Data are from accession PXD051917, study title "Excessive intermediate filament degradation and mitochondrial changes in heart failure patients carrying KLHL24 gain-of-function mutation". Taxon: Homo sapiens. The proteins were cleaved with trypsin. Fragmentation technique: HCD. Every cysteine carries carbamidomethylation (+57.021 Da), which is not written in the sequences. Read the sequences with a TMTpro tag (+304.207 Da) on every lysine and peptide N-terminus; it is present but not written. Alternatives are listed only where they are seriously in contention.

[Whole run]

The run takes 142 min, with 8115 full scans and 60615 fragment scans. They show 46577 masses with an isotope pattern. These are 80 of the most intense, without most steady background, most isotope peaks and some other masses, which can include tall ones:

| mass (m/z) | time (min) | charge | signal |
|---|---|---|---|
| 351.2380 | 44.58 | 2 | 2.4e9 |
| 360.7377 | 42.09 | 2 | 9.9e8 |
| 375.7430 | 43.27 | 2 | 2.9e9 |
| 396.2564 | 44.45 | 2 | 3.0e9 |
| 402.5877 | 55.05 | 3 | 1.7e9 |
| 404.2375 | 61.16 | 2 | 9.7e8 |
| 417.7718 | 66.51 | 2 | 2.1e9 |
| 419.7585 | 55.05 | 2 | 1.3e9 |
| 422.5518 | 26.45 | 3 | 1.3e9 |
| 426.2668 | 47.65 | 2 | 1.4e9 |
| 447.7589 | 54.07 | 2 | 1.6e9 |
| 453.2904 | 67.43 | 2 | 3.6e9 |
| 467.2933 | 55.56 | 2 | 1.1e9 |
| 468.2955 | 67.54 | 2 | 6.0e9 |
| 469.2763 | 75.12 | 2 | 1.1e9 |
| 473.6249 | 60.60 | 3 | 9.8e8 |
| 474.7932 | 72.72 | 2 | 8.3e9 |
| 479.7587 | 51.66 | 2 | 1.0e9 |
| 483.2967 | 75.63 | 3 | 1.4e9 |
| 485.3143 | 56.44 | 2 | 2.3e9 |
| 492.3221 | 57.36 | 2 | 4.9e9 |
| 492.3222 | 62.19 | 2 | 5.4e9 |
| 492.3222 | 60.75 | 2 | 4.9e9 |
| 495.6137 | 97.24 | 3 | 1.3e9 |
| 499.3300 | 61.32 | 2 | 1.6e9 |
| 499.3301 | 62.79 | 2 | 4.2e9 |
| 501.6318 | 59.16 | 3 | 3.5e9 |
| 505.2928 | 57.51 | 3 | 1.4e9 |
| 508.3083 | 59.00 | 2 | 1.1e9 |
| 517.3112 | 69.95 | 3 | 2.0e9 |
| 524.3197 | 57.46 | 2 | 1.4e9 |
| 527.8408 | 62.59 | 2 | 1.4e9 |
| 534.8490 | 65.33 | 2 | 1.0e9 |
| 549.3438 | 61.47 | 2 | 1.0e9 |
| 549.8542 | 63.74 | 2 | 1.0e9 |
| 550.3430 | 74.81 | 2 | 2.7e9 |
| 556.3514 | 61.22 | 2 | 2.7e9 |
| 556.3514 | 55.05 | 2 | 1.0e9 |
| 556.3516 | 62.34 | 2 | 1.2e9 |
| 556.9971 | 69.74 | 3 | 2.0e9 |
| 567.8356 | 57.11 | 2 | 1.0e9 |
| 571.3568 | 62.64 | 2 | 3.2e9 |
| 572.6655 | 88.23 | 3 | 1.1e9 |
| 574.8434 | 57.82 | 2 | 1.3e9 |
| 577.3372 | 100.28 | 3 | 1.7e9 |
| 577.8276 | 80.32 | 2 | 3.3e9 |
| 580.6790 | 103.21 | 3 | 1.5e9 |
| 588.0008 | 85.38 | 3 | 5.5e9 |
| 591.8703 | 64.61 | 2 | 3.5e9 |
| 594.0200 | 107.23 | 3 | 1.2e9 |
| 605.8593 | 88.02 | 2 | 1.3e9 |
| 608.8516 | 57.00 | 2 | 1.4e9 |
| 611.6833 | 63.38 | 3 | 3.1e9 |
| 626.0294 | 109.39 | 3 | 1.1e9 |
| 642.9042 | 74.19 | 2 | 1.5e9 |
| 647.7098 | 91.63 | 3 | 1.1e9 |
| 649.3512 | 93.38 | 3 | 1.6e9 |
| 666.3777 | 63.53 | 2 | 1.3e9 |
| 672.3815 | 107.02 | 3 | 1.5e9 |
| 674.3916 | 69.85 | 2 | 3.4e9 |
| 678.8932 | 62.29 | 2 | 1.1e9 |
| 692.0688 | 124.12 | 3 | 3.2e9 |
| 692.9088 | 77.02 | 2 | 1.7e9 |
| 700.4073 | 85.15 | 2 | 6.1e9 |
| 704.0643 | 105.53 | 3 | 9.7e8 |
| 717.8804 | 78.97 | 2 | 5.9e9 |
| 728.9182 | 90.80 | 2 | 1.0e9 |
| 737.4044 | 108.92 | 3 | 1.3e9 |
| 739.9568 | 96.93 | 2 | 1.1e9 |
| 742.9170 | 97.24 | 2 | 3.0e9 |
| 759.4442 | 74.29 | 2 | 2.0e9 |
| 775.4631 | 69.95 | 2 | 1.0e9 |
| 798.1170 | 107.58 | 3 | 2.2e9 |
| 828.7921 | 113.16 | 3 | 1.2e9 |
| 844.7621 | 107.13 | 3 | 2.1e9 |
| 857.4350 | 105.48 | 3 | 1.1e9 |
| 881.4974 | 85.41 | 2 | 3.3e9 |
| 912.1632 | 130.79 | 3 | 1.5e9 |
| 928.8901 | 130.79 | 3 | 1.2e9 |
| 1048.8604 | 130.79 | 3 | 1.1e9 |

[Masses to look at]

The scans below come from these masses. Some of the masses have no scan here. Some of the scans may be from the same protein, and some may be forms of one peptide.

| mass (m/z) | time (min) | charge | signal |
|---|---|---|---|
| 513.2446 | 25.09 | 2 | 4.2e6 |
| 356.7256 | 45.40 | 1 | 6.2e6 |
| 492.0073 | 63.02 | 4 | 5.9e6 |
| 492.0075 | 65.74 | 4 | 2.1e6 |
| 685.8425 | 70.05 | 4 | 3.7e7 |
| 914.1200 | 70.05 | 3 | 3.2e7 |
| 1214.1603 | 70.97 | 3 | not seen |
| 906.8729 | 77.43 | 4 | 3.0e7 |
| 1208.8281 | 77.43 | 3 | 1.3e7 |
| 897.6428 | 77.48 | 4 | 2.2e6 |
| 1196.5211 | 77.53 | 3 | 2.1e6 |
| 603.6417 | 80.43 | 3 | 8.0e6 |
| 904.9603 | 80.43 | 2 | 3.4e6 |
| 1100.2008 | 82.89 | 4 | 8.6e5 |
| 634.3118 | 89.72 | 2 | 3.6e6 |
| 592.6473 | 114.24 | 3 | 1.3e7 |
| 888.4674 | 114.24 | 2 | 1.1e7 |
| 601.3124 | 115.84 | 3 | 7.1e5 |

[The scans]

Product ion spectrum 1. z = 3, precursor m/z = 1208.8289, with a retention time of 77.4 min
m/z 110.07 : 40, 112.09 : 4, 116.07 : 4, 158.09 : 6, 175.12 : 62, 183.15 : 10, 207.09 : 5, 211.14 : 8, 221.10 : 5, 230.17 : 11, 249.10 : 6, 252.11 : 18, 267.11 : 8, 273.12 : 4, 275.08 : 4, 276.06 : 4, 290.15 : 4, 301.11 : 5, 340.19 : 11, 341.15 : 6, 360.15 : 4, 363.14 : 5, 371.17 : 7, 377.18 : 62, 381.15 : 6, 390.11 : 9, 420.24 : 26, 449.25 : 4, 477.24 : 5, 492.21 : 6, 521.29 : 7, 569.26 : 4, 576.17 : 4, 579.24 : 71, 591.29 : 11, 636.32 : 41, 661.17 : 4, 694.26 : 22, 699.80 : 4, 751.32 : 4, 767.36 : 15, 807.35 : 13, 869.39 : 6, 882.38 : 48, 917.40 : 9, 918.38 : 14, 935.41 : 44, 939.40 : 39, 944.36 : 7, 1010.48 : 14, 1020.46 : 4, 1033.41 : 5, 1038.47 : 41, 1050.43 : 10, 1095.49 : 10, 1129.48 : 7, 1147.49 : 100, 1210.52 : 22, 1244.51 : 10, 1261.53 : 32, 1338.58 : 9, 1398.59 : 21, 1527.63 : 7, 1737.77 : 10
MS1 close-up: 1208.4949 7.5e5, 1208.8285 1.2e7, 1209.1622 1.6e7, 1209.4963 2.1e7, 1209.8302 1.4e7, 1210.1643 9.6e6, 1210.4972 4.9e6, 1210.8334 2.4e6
Annotation:
175.12,y1 +R
290.15,y2 +D
377.18,y3 +S
492.21,y4 +D
579.24,y5 +S
694.26,y6 +D
807.35,y7 +L
935.41,y8 +Q
1050.43,y9 +D
1147.49,y10 +P
1261.53,y11 +N
1398.59,y12 +H
699.80,y12 2+
1527.63,y13 +E
1737.77,y15 +PL
869.39,y15 2+
420.24,b1 +D
521.29,b2 +T
636.32,b3 +D
767.36,b4 +M
882.38,b5 +D
939.40,b6 +G
1038.47,b7 +V
1095.49,b8 +G
1210.52,b9 +D
1338.58,b10 +Q
158.09,y1-NH3
273.12,y2-NH3
360.15,y3-NH3
917.40,y8-H2O
918.38,y8-NH3
1033.41,y9-NH3
1129.48,y10-H2O
1244.51,y11-NH3
1020.46,b7-H2O
1010.48,a7
183.15,internal-PL-CO
211.14,internal-PL
249.10,internal-EH-H2O
252.11,internal-HN
267.11,internal-EH
275.08,internal-NC
276.06,internal-CD
301.11,internal-GDQ
340.19,internal-PLE
341.15,internal-PDQ
363.14,internal-EHN-H2O
371.17,internal-CPL
381.15,internal-EHN
390.11,internal-CDN
477.24,internal-PLEH
569.26,internal-PDQLD
591.29,internal-PLEHN
110.07,imm. H
112.09,imm. R-NH3
Likeliest peptide: DTDMDGVGDQCDNCPLEHNPDQLDSDSDR 0.99
From: Thrombospondin-1 (THBS1, P07996)

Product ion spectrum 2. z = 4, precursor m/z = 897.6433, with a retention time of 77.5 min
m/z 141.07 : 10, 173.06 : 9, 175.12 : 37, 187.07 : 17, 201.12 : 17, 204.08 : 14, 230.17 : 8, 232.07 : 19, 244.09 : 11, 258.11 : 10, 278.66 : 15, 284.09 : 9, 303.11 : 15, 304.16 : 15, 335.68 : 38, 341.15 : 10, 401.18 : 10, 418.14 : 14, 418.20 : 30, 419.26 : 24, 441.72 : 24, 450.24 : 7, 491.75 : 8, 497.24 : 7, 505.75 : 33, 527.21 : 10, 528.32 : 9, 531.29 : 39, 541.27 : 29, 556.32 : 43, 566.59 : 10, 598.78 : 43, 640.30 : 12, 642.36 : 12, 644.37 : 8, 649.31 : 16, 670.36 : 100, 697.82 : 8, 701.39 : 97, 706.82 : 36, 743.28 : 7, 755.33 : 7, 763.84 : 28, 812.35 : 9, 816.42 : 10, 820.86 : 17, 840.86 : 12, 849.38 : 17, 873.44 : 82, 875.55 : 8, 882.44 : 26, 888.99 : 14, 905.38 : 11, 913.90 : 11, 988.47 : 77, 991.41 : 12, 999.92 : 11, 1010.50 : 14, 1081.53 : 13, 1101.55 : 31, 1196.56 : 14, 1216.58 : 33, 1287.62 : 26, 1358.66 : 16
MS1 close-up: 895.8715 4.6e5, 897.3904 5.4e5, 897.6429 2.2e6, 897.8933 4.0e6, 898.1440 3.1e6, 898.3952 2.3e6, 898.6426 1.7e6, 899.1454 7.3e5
Annotation:
175.12,y1 +R
304.16,y2 +E
418.20,y3 +N
531.29,y4 +L
644.37,y5 +I
701.39,y6 +G
816.42,y7 +D
873.44,y8 +G
988.47,y9 +D
1101.55,y10 +I
1216.58,y11 +D
1287.62,y12 +A
1358.66,y13 +A
419.26,b1 +N
556.32,b2 +H
278.66,b2 2+
670.36,b3 +N
335.68,b3 2+
882.44,b5 +PD
441.72,b5 2+
1010.50,b6 +Q
505.75,b6 2+
1081.53,b7 +A
541.27,b7 2+
1196.56,b8 +D
598.78,b8 2+
649.31,b9 2+ +T
706.82,b10 2+ +D
763.84,b11 2+ +N
820.86,b12 2+ +N
849.38,b13 2+ +G
913.90,b14 2+ +E
999.92,b16 2+ +GD
401.18,y3-NH3
497.24,b6-NH3 2+
640.30,b9-H2O 2+
697.82,b10-H2O 2+
755.33,b11-NH3 2+
812.35,b12-NH3 2+
840.86,b13-NH3 2+
905.38,b14-NH3 2+
991.41,b16-NH3 2+
528.32,a2
642.36,a3
173.06,internal-GD
187.07,internal-AD
204.08,internal-AC-CO
232.07,internal-AC
244.09,internal-DQ
258.11,internal-AAD
303.11,internal-ACA
341.15,internal-PDQ
418.14,internal-DACA
527.21,internal-PDQAD
Likeliest peptide: NHNPDQADTDNNGEGDACAADIDGDGILNER 0.99
From: Thrombospondin-1 (THBS1, P07996)

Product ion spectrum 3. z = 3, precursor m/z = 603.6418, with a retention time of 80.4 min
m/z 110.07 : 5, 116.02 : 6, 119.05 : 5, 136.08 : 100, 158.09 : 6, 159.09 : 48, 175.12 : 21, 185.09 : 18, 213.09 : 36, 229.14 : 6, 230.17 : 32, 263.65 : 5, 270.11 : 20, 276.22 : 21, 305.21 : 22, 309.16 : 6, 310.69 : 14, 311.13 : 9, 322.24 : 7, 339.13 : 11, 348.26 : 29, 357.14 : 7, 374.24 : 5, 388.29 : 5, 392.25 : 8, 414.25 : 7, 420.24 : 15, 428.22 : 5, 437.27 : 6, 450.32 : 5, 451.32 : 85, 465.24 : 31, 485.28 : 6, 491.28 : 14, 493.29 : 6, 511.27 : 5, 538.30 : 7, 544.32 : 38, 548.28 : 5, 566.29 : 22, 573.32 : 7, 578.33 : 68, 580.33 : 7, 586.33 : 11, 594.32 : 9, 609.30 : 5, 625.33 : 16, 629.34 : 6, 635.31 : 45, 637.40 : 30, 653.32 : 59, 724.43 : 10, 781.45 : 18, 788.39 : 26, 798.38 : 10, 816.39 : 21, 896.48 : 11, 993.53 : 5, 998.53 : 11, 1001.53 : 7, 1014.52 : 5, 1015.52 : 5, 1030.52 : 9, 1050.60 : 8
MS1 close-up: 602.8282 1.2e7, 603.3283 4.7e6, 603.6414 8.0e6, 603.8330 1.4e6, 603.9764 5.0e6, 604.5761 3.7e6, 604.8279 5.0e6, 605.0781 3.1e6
Annotation:
451.32,y1 +K
637.40,y2 +W
724.43,y3 +S
781.45,y4 +G
896.48,y5 +D
993.53,y6 +P
465.24,b1 +C
566.29,b2 +T
653.32,b3 +S
816.39,b4 +Y
310.69,y2-NH3 2+
548.28,b2-H2O
635.31,b3-H2O
798.38,b4-H2O
538.30,a2
625.33,a3
788.39,a4
185.09,internal-PD-CO
213.09,internal-PD
270.11,internal-PDG
357.14,internal-PDGS
136.08,imm. Y
159.09,imm. W
305.21,intact tag
Likeliest peptide: CTSYPDGSWK 0.99
From: Thrombospondin-1 (THBS1, P07996)

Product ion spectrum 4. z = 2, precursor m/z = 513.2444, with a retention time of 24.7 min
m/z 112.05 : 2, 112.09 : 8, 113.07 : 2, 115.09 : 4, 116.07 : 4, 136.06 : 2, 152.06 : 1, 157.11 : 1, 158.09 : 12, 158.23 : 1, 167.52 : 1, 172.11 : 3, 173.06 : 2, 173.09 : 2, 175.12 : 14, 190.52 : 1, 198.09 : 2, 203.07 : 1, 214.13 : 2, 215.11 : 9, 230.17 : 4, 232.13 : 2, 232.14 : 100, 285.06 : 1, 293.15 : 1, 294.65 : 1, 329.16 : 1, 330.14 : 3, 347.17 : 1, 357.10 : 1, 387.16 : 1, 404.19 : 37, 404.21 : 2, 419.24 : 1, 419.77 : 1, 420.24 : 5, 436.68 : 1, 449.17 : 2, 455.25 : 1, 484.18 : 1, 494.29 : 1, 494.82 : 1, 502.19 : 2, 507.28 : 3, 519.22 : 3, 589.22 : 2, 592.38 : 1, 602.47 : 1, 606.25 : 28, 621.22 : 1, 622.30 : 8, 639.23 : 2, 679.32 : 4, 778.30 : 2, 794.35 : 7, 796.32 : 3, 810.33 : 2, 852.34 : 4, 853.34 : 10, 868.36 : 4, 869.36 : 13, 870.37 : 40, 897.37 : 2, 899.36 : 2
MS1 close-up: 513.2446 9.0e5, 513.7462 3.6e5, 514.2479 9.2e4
Annotation:
175.12,y1 +R
232.14,y2 +G
347.17,y3 +D
404.19,y4 +G
519.22,y5 +D
606.25,y6 +S
420.24,b1 +D
507.28,b2 +S
622.30,b3 +D
679.32,b4 +G
794.35,b5 +D
157.11,y1-H2O
158.09,y1-NH3
214.13,y2-H2O
215.11,y2-NH3
329.16,y3-H2O
330.14,y3-NH3
387.16,y4-NH3
502.19,y5-NH3
589.22,y6-NH3
173.06,internal-DG
203.07,internal-SD
112.09,imm. R-NH3
Likeliest peptide: DSDGDGR 0.99
From: Thrombospondin-1 (THBS1, P07996) (or a close relative)

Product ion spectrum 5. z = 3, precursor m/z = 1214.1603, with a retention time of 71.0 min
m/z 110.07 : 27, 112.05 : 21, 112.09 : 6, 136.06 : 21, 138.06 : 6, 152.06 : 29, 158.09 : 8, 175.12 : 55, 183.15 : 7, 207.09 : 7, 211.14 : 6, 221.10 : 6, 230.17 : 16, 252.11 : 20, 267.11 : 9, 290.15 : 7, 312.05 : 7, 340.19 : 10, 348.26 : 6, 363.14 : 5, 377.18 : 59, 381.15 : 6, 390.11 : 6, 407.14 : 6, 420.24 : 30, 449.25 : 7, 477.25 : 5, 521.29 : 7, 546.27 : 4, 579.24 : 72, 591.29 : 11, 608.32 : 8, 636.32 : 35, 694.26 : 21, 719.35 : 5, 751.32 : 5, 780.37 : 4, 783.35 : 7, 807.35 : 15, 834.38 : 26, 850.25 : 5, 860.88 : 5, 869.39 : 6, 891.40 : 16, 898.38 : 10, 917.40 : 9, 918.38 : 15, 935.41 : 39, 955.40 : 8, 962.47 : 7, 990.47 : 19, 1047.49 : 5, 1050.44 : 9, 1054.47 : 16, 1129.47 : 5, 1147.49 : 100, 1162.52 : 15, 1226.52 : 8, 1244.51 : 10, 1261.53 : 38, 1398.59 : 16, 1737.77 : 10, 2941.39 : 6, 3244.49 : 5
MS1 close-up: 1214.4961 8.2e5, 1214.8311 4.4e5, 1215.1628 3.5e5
Compared with scan 1, this peptide measures about 15.99 Da heavier. Shared peaks include scan 1's y7, y8, y9, y10, y11, y12, y15 and y15 2+. Shifted by that mass: scan 1's b4 to 783.35, b5 to 898.38, b6 to 955.40, b7 to 1054.47, b9 to 1226.52.
Annotation:
175.12,y1 +R
290.15,y2 +D
377.18,y3 +S
579.24,y5 +SD
694.26,y6 +D
807.35,y7 +L
935.41,y8 +Q
1050.44,y9 +D
1147.49,y10 +P
1261.53,y11 +N
1398.59,y12 +H
1737.77,y15 +PLE
869.39,y15 2+
420.24,b1 +D
521.29,b2 +T
636.32,b3 +D
783.35,b4 +M[Oxidation]
898.38,b5 +D
955.40,b6 +G
1054.47,b7 +V
1226.52,b9 +GD
158.09,y1-NH3
917.40,y8-H2O
918.38,y8-NH3
1129.47,y10-H2O
1244.51,y11-NH3
860.88,y15-NH3 2+
719.35,b4-CH4SO
834.38,b5-CH4SO
891.40,b6-CH4SO
990.47,b7-CH4SO
1047.49,b8-CH4SO
1162.52,b9-CH4SO
608.32,a3
183.15,internal-PL-CO
211.14,internal-PL
252.11,internal-HN
267.11,internal-EH
340.19,internal-PLE
363.14,internal-EHN-H2O
381.15,internal-EHN
390.11,internal-CDN
477.25,internal-PLEH
591.29,internal-PLEHN
110.07,imm. H
112.09,imm. R-NH3
Likeliest peptide: DTDM[Oxidation]DGVGDQCDNCPLEHNPDQLDSDSDR 0.99
From: Thrombospondin-1 (THBS1, P07996)

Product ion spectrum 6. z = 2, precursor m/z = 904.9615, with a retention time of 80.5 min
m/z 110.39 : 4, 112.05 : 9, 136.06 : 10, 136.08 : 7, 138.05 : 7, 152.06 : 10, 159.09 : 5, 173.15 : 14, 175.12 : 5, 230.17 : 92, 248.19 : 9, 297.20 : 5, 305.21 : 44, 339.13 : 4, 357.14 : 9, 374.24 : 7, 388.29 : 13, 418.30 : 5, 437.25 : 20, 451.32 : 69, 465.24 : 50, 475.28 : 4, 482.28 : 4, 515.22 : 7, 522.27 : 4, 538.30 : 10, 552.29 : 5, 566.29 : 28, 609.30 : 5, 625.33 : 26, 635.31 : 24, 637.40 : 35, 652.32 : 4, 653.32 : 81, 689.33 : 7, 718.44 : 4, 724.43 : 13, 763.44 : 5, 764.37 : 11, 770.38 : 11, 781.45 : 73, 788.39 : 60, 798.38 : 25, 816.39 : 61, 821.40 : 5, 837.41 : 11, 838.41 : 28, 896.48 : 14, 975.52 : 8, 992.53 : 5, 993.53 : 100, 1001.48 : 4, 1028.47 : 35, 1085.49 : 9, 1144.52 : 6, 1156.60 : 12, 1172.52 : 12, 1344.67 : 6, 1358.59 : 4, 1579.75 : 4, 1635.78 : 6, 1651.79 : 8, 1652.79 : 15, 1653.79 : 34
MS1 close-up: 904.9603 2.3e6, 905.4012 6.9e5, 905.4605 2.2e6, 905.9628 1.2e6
The same neutral mass as scan 3, in a different charge state and at about the same time. The peaks in common include scan 3's b3, b4, y1, y2, y3, y4, y5 and y6.
Annotation:
451.32,y1 +K
637.40,y2 +W
724.43,y3 +S
781.45,y4 +G
896.48,y5 +D
993.53,y6 +P
1156.60,y7 +Y
1344.67,y9 +TS
465.24,b1 +C
566.29,b2 +T
653.32,b3 +S
816.39,b4 +Y
1028.47,b6 +PD
1085.49,b7 +G
1172.52,b8 +S
1358.59,b9 +W
763.44,y4-H2O
975.52,y6-H2O
635.31,b3-H2O
798.38,b4-H2O
437.25,a1
538.30,a2
625.33,a3
788.39,a4
1144.52,a8
357.14,internal-PDGS
136.08,imm. Y
159.09,imm. W
305.21,intact tag
Likeliest peptide: CTSYPDGSWK 0.99
From: Thrombospondin-1 (THBS1, P07996)

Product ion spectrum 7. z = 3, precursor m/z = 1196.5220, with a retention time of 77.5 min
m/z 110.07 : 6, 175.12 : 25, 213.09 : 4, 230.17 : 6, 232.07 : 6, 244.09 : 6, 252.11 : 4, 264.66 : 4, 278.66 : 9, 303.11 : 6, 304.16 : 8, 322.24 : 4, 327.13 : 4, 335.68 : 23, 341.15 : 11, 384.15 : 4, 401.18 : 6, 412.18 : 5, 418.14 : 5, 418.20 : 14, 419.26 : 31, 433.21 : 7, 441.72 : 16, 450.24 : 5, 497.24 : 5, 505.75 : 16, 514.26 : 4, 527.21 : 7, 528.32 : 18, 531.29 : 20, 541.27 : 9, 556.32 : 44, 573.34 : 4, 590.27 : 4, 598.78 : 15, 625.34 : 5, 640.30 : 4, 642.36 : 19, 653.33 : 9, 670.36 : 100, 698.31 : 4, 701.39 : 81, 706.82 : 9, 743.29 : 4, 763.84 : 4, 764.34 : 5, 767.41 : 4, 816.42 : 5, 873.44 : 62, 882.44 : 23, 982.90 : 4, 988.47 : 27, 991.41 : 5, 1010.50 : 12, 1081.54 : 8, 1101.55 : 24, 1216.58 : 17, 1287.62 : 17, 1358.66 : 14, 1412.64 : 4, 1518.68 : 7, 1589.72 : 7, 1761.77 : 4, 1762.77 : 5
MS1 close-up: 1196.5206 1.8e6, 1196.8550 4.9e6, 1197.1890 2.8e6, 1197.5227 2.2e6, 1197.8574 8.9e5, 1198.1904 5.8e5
The same neutral mass as scan 2, in a different charge state and at about the same time. Shared peaks include scan 2's y6, y7, y8, y9, y10, y11, y12 and y13.
Annotation:
175.12,y1 +R
304.16,y2 +E
418.20,y3 +N
531.29,y4 +L
701.39,y6 +GI
816.42,y7 +D
873.44,y8 +G
988.47,y9 +D
1101.55,y10 +I
1216.58,y11 +D
1287.62,y12 +A
1358.66,y13 +A
1518.68,y14 +C
1589.72,y15 +A
1761.77,y17 +GD
419.26,b1 +N
556.32,b2 +H
278.66,b2 2+
670.36,b3 +N
335.68,b3 2+
767.41,b4 +P
882.44,b5 +D
441.72,b5 2+
1010.50,b6 +Q
505.75,b6 2+
1081.54,b7 +A
541.27,b7 2+
598.78,b8 2+ +D
1412.64,b10 +TD
706.82,b10 2+
763.84,b11 2+ +N
401.18,y3-NH3
514.26,y4-NH3
653.33,b3-NH3
433.21,b5-NH3 2+
497.24,b6-NH3 2+
590.27,b8-NH3 2+
640.30,b9-H2O 2+
698.31,b10-NH3 2+
991.41,b16-NH3 2+
528.32,a2
642.36,a3
213.09,internal-PD
232.07,internal-AC
244.09,internal-DQ
252.11,internal-HN
303.11,internal-ACA
327.13,internal-NPD
341.15,internal-PDQ
412.18,internal-PDQA
418.14,internal-DACA
527.21,internal-PDQAD
110.07,imm. H
764.34,b11 2+ 13C
1762.77,y17 13C
Likeliest peptide: NHNPDQADTDNNGEGDACAADIDGDGILNER 0.99
From: Thrombospondin-1 (THBS1, P07996)

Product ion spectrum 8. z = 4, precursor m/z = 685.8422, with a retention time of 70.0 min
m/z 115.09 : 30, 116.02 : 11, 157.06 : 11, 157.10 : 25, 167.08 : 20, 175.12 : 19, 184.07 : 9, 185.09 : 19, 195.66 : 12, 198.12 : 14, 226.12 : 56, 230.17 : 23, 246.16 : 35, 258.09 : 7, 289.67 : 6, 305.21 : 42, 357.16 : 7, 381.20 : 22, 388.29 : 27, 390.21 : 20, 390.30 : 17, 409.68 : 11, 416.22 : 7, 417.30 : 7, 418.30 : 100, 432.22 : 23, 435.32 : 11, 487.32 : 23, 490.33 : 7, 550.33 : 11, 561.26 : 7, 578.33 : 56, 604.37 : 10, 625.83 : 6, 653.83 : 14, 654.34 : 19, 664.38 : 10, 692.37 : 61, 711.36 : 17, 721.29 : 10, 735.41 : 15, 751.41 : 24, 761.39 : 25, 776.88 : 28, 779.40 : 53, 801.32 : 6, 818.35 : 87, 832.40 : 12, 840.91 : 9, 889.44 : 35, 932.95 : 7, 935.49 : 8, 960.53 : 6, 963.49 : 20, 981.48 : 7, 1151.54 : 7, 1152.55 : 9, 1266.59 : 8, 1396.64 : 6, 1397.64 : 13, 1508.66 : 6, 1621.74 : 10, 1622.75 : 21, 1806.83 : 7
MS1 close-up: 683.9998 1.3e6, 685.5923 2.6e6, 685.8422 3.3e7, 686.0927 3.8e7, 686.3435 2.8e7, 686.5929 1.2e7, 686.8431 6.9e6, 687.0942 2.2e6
Annotation:
175.12,y1 +R
246.16,y2 +A
432.22,y4 +GE
561.26,y5 +E
721.29,y6 +C
818.35,y7 +P
409.68,y7 2+
625.83,y8 2+ +K
654.34,y9 2+ +G
711.36,y10 2+ +N
776.88,y11 2+ +M
840.91,y12 2+ +Q
889.44,y13 2+ +P
932.95,y14 2+ +S
981.48,y15 2+ +P
418.30,b1 +L
578.33,b2 +C
692.37,b3 +N
779.40,b4 +S
963.49,b6 +PS
801.32,y7-NH3
832.40,y12-NH3 2+
761.39,b4-H2O
390.30,a1
550.33,a2
664.38,a3
751.41,a4
935.49,a6
157.10,internal-SP-CO
167.08,internal-SP-H2O
185.09,internal-SP
198.12,internal-PQ-CO
226.12,internal-PQ
258.09,internal-PC
357.16,internal-PQM
490.33,internal-GK
604.37,internal-NGK
735.41,internal-MNGK
960.53,internal-PQMNGK
305.21,intact tag
Likeliest peptide: LCNSPSPQMNGKPCEGEAR 0.99
From: Thrombospondin-1 (THBS1, P07996)

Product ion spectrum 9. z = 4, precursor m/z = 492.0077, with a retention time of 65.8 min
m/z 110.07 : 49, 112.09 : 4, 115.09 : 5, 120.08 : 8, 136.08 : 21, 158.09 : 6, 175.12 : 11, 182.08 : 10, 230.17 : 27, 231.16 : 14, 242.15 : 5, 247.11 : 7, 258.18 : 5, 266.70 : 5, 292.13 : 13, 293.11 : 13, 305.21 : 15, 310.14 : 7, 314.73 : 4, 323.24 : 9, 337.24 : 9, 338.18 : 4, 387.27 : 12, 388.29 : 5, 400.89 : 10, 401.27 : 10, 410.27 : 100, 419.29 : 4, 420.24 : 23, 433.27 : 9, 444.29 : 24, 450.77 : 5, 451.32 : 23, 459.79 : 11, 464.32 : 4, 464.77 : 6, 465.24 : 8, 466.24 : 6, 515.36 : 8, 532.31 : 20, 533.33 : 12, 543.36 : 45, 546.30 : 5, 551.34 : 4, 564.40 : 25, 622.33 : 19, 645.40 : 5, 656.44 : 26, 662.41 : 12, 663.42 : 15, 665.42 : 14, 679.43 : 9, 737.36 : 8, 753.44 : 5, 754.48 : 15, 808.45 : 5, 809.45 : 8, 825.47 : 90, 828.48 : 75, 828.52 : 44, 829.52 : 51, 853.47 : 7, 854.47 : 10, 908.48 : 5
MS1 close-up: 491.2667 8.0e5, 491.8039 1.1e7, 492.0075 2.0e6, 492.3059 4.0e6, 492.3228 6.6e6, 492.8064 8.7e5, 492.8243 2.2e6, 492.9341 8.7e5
Annotation:
175.12,y1 +R
338.18,y2 +Y
466.24,y3 +Q
622.33,y5 +GV
737.36,y6 +N[Deamidated]
231.16,b1 2+ +R
464.77,b5 2+
546.30,b6 2+ +Y
158.09,y1-NH3
110.07,imm. H
112.09,imm. R-NH3
136.08,imm. Y
305.21,intact tag
Likeliest peptide: RPPLCYHN[Deamidated]GVQYR 0.90
From: Thrombospondin-1 (THBS1, P07996)

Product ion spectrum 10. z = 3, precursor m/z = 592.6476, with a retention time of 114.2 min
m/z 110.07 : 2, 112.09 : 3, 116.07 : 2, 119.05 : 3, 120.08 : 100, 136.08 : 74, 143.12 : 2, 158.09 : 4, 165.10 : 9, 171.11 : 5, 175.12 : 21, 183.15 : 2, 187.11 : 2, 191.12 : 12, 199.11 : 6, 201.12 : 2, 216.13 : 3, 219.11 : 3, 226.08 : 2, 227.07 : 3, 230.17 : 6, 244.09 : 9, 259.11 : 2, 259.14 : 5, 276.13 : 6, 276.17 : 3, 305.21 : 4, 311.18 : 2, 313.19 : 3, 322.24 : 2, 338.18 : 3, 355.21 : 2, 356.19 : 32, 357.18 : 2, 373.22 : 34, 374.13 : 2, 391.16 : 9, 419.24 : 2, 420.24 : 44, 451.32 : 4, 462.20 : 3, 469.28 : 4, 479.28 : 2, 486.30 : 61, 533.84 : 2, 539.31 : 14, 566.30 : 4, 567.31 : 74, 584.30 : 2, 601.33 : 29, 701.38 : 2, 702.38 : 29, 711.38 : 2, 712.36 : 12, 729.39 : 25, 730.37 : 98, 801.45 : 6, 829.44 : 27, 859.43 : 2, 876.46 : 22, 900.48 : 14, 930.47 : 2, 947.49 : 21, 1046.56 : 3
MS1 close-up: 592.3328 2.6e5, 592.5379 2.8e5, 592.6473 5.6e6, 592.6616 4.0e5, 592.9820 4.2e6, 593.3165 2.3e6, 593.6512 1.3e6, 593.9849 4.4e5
Annotation:
175.12,y1 +R
276.17,y2 +T
373.22,y3 +P
187.11,y3 2+
486.30,y4 +L
601.33,y5 +D
729.39,y6 +Q
876.46,y7 +F
947.49,y8 +A
1046.56,y9 +V
420.24,b1 +D
567.31,b2 +F
730.37,b3 +Y
829.44,b4 +V
900.48,b5 +A
158.09,y1-NH3
259.14,y2-NH3
355.21,y3-H2O
356.19,y3-NH3
469.28,y4-NH3
584.30,y5-NH3
711.38,y6-H2O
859.43,y7-NH3
930.47,y8-NH3
712.36,b3-H2O
539.31,a2
702.38,a3
801.45,a4
143.12,internal-VA-CO
171.11,internal-VA
191.12,internal-AF-CO
199.11,internal-PT
219.11,internal-AF
244.09,internal-QD
276.13,internal-FQ
357.18,internal-QDL
391.16,internal-FQD
462.20,internal-AFQD
112.09,imm. R-NH3
120.08,imm. F
136.08,imm. Y
305.21,intact tag
Likeliest peptide: DFYVAFQDLPTR 0.99
From: DNA replication licensing factor MCM6 (MCM6, Q14566)

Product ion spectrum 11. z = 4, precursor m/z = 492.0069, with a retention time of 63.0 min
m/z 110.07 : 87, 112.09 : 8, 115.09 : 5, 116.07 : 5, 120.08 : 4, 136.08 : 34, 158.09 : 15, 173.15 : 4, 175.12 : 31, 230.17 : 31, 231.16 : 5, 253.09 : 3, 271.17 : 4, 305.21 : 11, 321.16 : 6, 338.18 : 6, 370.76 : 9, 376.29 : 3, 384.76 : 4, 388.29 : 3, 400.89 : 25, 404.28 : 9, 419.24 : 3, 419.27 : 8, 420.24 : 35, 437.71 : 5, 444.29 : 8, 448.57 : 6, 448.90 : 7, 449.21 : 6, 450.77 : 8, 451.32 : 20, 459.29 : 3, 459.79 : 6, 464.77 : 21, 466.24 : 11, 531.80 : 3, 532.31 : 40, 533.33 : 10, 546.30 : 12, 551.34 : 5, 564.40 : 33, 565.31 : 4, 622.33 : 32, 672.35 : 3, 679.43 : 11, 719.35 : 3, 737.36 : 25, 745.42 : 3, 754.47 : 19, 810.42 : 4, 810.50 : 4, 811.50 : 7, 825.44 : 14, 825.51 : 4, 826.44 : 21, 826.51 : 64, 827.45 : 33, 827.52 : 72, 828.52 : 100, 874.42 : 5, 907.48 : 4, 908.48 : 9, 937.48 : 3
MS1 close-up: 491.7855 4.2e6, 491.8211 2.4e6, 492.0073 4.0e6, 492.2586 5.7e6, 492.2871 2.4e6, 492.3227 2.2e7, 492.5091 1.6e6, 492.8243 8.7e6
Same precursor as scan 9, but 3 min earlier. Shared peaks include scan 9's b1 2+, b5 2+, b6 2+, y1, y2, y3, y5 and y6.
Annotation:
175.12,y1 +R
338.18,y2 +Y
466.24,y3 +Q
565.31,y4 +V
622.33,y5 +G
737.36,y6 +N[Deamidated]
874.42,y7 +H
437.71,y7 2+
231.16,b1 2+ +R
384.76,b4 2+ +PPL
464.77,b5 2+ +C
546.30,b6 2+ +Y
672.35,b8 2+ +HN[Deamidated]
448.57,b8 3+
158.09,y1-NH3
321.16,y2-NH3
449.21,y3-NH3
271.17,b2-NH3 2+
110.07,imm. H
112.09,imm. R-NH3
136.08,imm. Y
305.21,intact tag
448.90,b8 3+ 13C
Likeliest peptide: RPPLCYHN[Deamidated]GVQYR 0.99
From: Thrombospondin-1 (THBS1, P07996)

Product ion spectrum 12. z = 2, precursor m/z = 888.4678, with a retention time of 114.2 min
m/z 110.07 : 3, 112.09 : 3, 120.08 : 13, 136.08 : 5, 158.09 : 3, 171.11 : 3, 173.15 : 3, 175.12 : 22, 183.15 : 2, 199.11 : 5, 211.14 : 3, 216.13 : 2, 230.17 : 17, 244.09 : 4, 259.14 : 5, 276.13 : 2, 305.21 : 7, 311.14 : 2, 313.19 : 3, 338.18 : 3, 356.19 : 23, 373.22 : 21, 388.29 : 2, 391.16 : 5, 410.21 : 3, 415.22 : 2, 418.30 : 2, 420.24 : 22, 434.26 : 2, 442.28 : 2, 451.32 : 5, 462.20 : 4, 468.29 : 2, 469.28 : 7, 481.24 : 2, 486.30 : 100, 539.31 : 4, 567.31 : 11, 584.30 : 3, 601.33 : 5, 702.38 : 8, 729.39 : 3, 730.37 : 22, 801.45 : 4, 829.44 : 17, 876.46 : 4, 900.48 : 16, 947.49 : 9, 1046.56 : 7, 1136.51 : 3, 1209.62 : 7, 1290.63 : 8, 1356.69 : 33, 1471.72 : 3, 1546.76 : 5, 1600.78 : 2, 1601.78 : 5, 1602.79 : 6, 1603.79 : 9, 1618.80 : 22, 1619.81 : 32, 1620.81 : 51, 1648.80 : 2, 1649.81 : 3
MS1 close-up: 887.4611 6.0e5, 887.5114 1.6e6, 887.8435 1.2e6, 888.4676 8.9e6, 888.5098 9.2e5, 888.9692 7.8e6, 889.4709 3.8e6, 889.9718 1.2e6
The same neutral mass as scan 10, in a different charge state and at about the same time. Recurring here: that scan's y1, y3, y4, y5, y6, y7, y8 and y9.
Annotation:
175.12,y1 +R
373.22,y3 +PT
486.30,y4 +L
601.33,y5 +D
729.39,y6 +Q
876.46,y7 +F
947.49,y8 +A
1046.56,y9 +V
1209.62,y10 +Y
1356.69,y11 +F
420.24,b1 +D
567.31,b2 +F
730.37,b3 +Y
829.44,b4 +V
900.48,b5 +A
1290.63,b8 +FQD
158.09,y1-NH3
259.14,y2-NH3
356.19,y3-NH3
468.29,y4-H2O
469.28,y4-NH3
584.30,y5-NH3
539.31,a2
702.38,a3
801.45,a4
171.11,internal-VA
183.15,internal-LP-CO
199.11,internal-PT
211.14,internal-LP
244.09,internal-QD
276.13,internal-FQ
311.14,internal-FY
391.16,internal-FQD
410.21,internal-FYV
462.20,internal-AFQD
481.24,internal-FYVA
112.09,imm. R-NH3
120.08,imm. F
136.08,imm. Y
305.21,intact tag
Likeliest peptide: DFYVAFQDLPTR 0.99
From: DNA replication licensing factor MCM6 (MCM6, Q14566)

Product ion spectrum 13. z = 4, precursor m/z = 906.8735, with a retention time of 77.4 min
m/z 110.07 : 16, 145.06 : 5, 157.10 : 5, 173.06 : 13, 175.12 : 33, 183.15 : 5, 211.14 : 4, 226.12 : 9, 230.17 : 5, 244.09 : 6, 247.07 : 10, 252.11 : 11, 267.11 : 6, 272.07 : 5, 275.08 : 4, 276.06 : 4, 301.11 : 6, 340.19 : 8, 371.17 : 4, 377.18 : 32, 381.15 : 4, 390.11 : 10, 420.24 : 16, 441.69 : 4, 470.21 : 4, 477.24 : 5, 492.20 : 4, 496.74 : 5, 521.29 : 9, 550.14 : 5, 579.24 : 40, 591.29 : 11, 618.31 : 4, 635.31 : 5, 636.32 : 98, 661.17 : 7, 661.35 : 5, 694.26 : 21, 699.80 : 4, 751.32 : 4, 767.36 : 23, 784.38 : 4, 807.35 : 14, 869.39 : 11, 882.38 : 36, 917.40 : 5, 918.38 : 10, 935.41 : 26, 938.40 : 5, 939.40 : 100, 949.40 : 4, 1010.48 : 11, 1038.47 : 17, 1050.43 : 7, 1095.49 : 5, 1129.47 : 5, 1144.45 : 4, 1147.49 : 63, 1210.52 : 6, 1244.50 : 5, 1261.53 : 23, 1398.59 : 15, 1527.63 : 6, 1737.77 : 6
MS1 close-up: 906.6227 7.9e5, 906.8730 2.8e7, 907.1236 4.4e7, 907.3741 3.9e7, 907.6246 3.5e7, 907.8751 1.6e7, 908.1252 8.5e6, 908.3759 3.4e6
The same neutral mass as scan 1, at another charge and at about the same time. Recurring here: scan 1's y9, y10, y11, y12, y12 2+, y13, y15 and y15 2+.
Annotation:
175.12,y1 +R
377.18,y3 +SD
492.20,y4 +D
579.24,y5 +S
694.26,y6 +D
807.35,y7 +L
935.41,y8 +Q
1050.43,y9 +D
1147.49,y10 +P
1261.53,y11 +N
1398.59,y12 +H
699.80,y12 2+
1527.63,y13 +E
1737.77,y15 +PL
869.39,y15 2+
949.40,y16 2+ +C
420.24,b1 +D
521.29,b2 +T
636.32,b3 +D
767.36,b4 +M
882.38,b5 +D
939.40,b6 +G
1038.47,b7 +V
1095.49,b8 +G
1210.52,b9 +D
917.40,y8-H2O
918.38,y8-NH3
1129.47,y10-H2O
1244.50,y11-NH3
618.31,b3-H2O
1010.48,a7
145.06,internal-DG-CO
157.10,internal-GV
173.06,internal-DG
183.15,internal-PL-CO
211.14,internal-PL
244.09,internal-DQ
247.07,internal-DM
252.11,internal-HN
267.11,internal-EH
275.08,internal-NC
276.06,internal-CD
301.11,internal-GDQ
340.19,internal-PLE
371.17,internal-CPL
381.15,internal-EHN
390.11,internal-CDN
477.24,internal-PLEH
550.14,internal-CDNC
591.29,internal-PLEHN
110.07,imm. H
Likeliest peptide: DTDMDGVGDQCDNCPLEHNPDQLDSDSDR 0.99
From: Thrombospondin-1 (THBS1, P07996)

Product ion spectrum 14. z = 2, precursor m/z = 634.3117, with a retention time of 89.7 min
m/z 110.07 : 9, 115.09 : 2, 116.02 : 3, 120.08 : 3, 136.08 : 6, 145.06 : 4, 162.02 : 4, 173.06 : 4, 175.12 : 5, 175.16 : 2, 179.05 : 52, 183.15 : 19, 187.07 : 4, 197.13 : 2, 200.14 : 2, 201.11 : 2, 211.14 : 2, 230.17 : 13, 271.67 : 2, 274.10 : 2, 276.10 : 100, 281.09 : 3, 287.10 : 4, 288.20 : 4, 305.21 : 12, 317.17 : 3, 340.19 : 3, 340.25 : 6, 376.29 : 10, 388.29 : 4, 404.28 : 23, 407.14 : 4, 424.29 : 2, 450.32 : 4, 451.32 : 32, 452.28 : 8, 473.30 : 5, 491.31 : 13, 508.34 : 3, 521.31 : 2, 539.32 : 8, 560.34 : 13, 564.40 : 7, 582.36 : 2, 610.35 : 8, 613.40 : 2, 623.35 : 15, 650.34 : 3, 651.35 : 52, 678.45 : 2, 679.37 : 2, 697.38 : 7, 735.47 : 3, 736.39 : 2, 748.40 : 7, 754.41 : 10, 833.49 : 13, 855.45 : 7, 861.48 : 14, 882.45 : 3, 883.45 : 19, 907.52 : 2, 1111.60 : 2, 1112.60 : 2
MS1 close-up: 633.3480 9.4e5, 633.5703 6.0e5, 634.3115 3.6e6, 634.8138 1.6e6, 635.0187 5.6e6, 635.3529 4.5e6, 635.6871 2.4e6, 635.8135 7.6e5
Annotation:
179.05,y1 +C
276.10,y2 +P
407.14,y3 +M
404.28,b1 +V
491.31,b2 +S
651.35,b3 +C
748.40,b4 +P
861.48,b5 +I
473.30,b2-H2O
376.29,a1
623.35,a3
833.49,a5
183.15,internal-PI-CO
211.14,internal-PI
305.21,intact tag
Likeliest peptide: VSCPIMPC 0.99
From: Thrombospondin-1 (THBS1, P07996)

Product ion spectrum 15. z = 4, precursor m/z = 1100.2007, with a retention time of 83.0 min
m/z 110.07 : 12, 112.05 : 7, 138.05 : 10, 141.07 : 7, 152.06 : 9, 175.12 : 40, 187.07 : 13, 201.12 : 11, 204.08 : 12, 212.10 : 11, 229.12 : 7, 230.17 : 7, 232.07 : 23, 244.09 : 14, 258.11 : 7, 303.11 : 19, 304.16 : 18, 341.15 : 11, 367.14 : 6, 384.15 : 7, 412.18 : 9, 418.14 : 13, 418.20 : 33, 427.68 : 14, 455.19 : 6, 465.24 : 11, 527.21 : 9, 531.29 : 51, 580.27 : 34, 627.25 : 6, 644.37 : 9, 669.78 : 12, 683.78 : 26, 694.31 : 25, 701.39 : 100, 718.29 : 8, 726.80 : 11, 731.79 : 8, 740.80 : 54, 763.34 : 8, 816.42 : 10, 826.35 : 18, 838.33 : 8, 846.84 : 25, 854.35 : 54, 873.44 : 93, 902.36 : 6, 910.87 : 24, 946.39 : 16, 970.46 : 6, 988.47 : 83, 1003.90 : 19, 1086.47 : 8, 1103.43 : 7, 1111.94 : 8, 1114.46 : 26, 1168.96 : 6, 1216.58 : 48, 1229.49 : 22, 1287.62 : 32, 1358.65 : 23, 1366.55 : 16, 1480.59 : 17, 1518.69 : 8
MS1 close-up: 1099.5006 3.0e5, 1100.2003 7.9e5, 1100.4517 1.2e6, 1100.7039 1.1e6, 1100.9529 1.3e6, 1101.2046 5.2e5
Relative to scan 7, the neutral mass is about 810.23 Da heavier. The peaks in common include that scan's y6, y7, y8, y9, y11, y12, y13 and y14. Moved by the same mass, divided by the ion's charge: scan 7's b1 to 1229.49 (b7 here), b2 to 1366.55 (b8 here), b2 2+ to 683.78 (b8 2+ here), b3 to 1480.59 (b9 here), b3 2+ to 740.80 (b9 2+ here).
Annotation:
175.12,y1 +R
304.16,y2 +E
418.20,y3 +N
531.29,y4 +L
644.37,y5 +I
701.39,y6 +G
816.42,y7 +D
873.44,y8 +G
988.47,y9 +D
1216.58,y11 +DI
1287.62,y12 +A
1358.65,y13 +A
1518.69,y14 +C
465.24,b1 +C
580.27,b2 +D
694.31,b3 +N
854.35,b4 +C
1114.46,b6 +PY
1229.49,b7 +N[Deamidated]
1366.55,b8 +H
683.78,b8 2+
1480.59,b9 +N
740.80,b9 2+
846.84,b11 2+ +PD
910.87,b12 2+ +Q
946.39,b13 2+ +A
1003.90,b14 2+ +D
1111.94,b16 2+ +TD
1168.96,b17 2+ +N
970.46,y9-H2O
731.79,b9-H2O 2+
838.33,b11-NH3 2+
902.36,b12-NH3 2+
1103.43,b16-NH3 2+
826.35,a4
1086.47,a6
187.07,internal-AD
201.12,internal-DI-CO
204.08,internal-AC-CO
212.10,internal-NP
229.12,internal-DI
232.07,internal-AC
244.09,internal-DQ
258.11,internal-AAD
303.11,internal-ACA
341.15,internal-PDQ
367.14,internal-N[Deamidated]HN
412.18,internal-PDQA
418.14,internal-DACA
455.19,internal-NPDQ
527.21,internal-PDQAD
627.25,internal-PYN[Deamidated]HN
110.07,imm. H
Likeliest peptide: CDNCPYN[Deamidated]HNPDQADTDNNGEGDACAADIDGDGILNER 0.98
From: Thrombospondin-1 (THBS1, P07996)

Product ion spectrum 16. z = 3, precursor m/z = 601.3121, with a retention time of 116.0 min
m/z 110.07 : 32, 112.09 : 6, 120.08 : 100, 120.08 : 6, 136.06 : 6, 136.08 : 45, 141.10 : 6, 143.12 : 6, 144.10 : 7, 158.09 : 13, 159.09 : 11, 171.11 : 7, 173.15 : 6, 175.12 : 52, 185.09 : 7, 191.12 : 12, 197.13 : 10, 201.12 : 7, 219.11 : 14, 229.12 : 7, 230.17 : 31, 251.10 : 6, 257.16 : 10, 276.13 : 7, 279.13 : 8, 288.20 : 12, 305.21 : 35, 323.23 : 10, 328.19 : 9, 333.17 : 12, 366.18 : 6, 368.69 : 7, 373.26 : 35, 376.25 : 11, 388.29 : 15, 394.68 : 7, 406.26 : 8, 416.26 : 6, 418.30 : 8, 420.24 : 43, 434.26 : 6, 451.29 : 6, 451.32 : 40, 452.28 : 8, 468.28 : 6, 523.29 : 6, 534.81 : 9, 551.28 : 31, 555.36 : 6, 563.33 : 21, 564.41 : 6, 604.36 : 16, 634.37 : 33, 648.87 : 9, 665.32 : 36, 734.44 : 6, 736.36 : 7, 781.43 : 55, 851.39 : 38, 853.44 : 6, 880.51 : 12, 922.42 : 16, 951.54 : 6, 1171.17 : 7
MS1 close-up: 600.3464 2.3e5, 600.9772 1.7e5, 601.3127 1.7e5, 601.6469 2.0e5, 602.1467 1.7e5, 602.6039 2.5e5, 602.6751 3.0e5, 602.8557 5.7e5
Annotation:
175.12,y1 +R
288.20,y2 +L
416.26,y3 +Q
563.33,y4 +F
634.37,y5 +A
781.43,y6 +F
880.51,y7 +V
951.54,y8 +A
420.24,b1 +D
551.28,b2 +M
665.32,b3 +N
736.36,b4 +A
851.39,b5 +D
922.42,b6 +A
158.09,y1-NH3
523.29,a2
143.12,internal-AV-CO
171.11,internal-AV
191.12,internal-FA-CO
219.11,internal-FA
276.13,internal-FQ
366.18,internal-FAF
112.09,imm. R-NH3
120.08,imm. F
305.21,intact tag
Likeliest peptide: DMNADAVFAFQLR 0.99
From: Bifunctional 3'-phosphoadenosine 5'-phosphosulfate synthase 1 (PAPSS1, O43252)

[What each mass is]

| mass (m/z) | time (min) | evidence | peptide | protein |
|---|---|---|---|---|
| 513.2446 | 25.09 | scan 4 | DSDGDGR | THBS1 (or a close relative) |
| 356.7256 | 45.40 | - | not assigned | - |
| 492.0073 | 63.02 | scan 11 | RPPLCYHN[Deamidated]GVQYR | THBS1 |
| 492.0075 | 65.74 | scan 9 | RPPLCYHN[Deamidated]GVQYR | THBS1 |
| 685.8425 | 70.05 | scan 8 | LCNSPSPQMNGKPCEGEAR | THBS1 |
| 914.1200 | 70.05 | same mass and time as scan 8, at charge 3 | LCNSPSPQMNGKPCEGEAR | THBS1 |
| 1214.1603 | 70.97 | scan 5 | DTDM[Oxidation]DGVGDQCDNCPLEHNPDQLDSDSDR | THBS1 |
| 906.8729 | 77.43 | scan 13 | DTDMDGVGDQCDNCPLEHNPDQLDSDSDR | THBS1 |
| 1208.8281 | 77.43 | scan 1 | DTDMDGVGDQCDNCPLEHNPDQLDSDSDR | THBS1 |
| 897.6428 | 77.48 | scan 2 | NHNPDQADTDNNGEGDACAADIDGDGILNER | THBS1 |
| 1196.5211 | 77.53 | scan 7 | NHNPDQADTDNNGEGDACAADIDGDGILNER | THBS1 |
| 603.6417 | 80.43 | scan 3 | CTSYPDGSWK | THBS1 |
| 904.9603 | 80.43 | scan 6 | CTSYPDGSWK | THBS1 |
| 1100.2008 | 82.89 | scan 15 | CDNCPYN[Deamidated]HNPDQADTDNNGEGDACAADIDGDGILNER | THBS1 |
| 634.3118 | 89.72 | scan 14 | VSCPIMPC | THBS1 |
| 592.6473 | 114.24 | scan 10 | DFYVAFQDLPTR | MCM6 |
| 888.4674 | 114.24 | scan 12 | DFYVAFQDLPTR | MCM6 |
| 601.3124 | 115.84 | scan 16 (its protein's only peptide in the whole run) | DMNADAVFAFQLR | PAPSS1 (rests on one peptide) |

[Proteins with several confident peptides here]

- Scans 1, 2, 3, 4, 5, 6, 7, 8, 9, 11, 13, 14 and 15: 8 peptides of Thrombospondin-1 (THBS1, P07996). These scans cover residues 314-326, 351-358, 461-479, 562-571, 774-810, 823-851 and 920-926 of its 1170 residues. 1 of the peptides could also come from a close relative.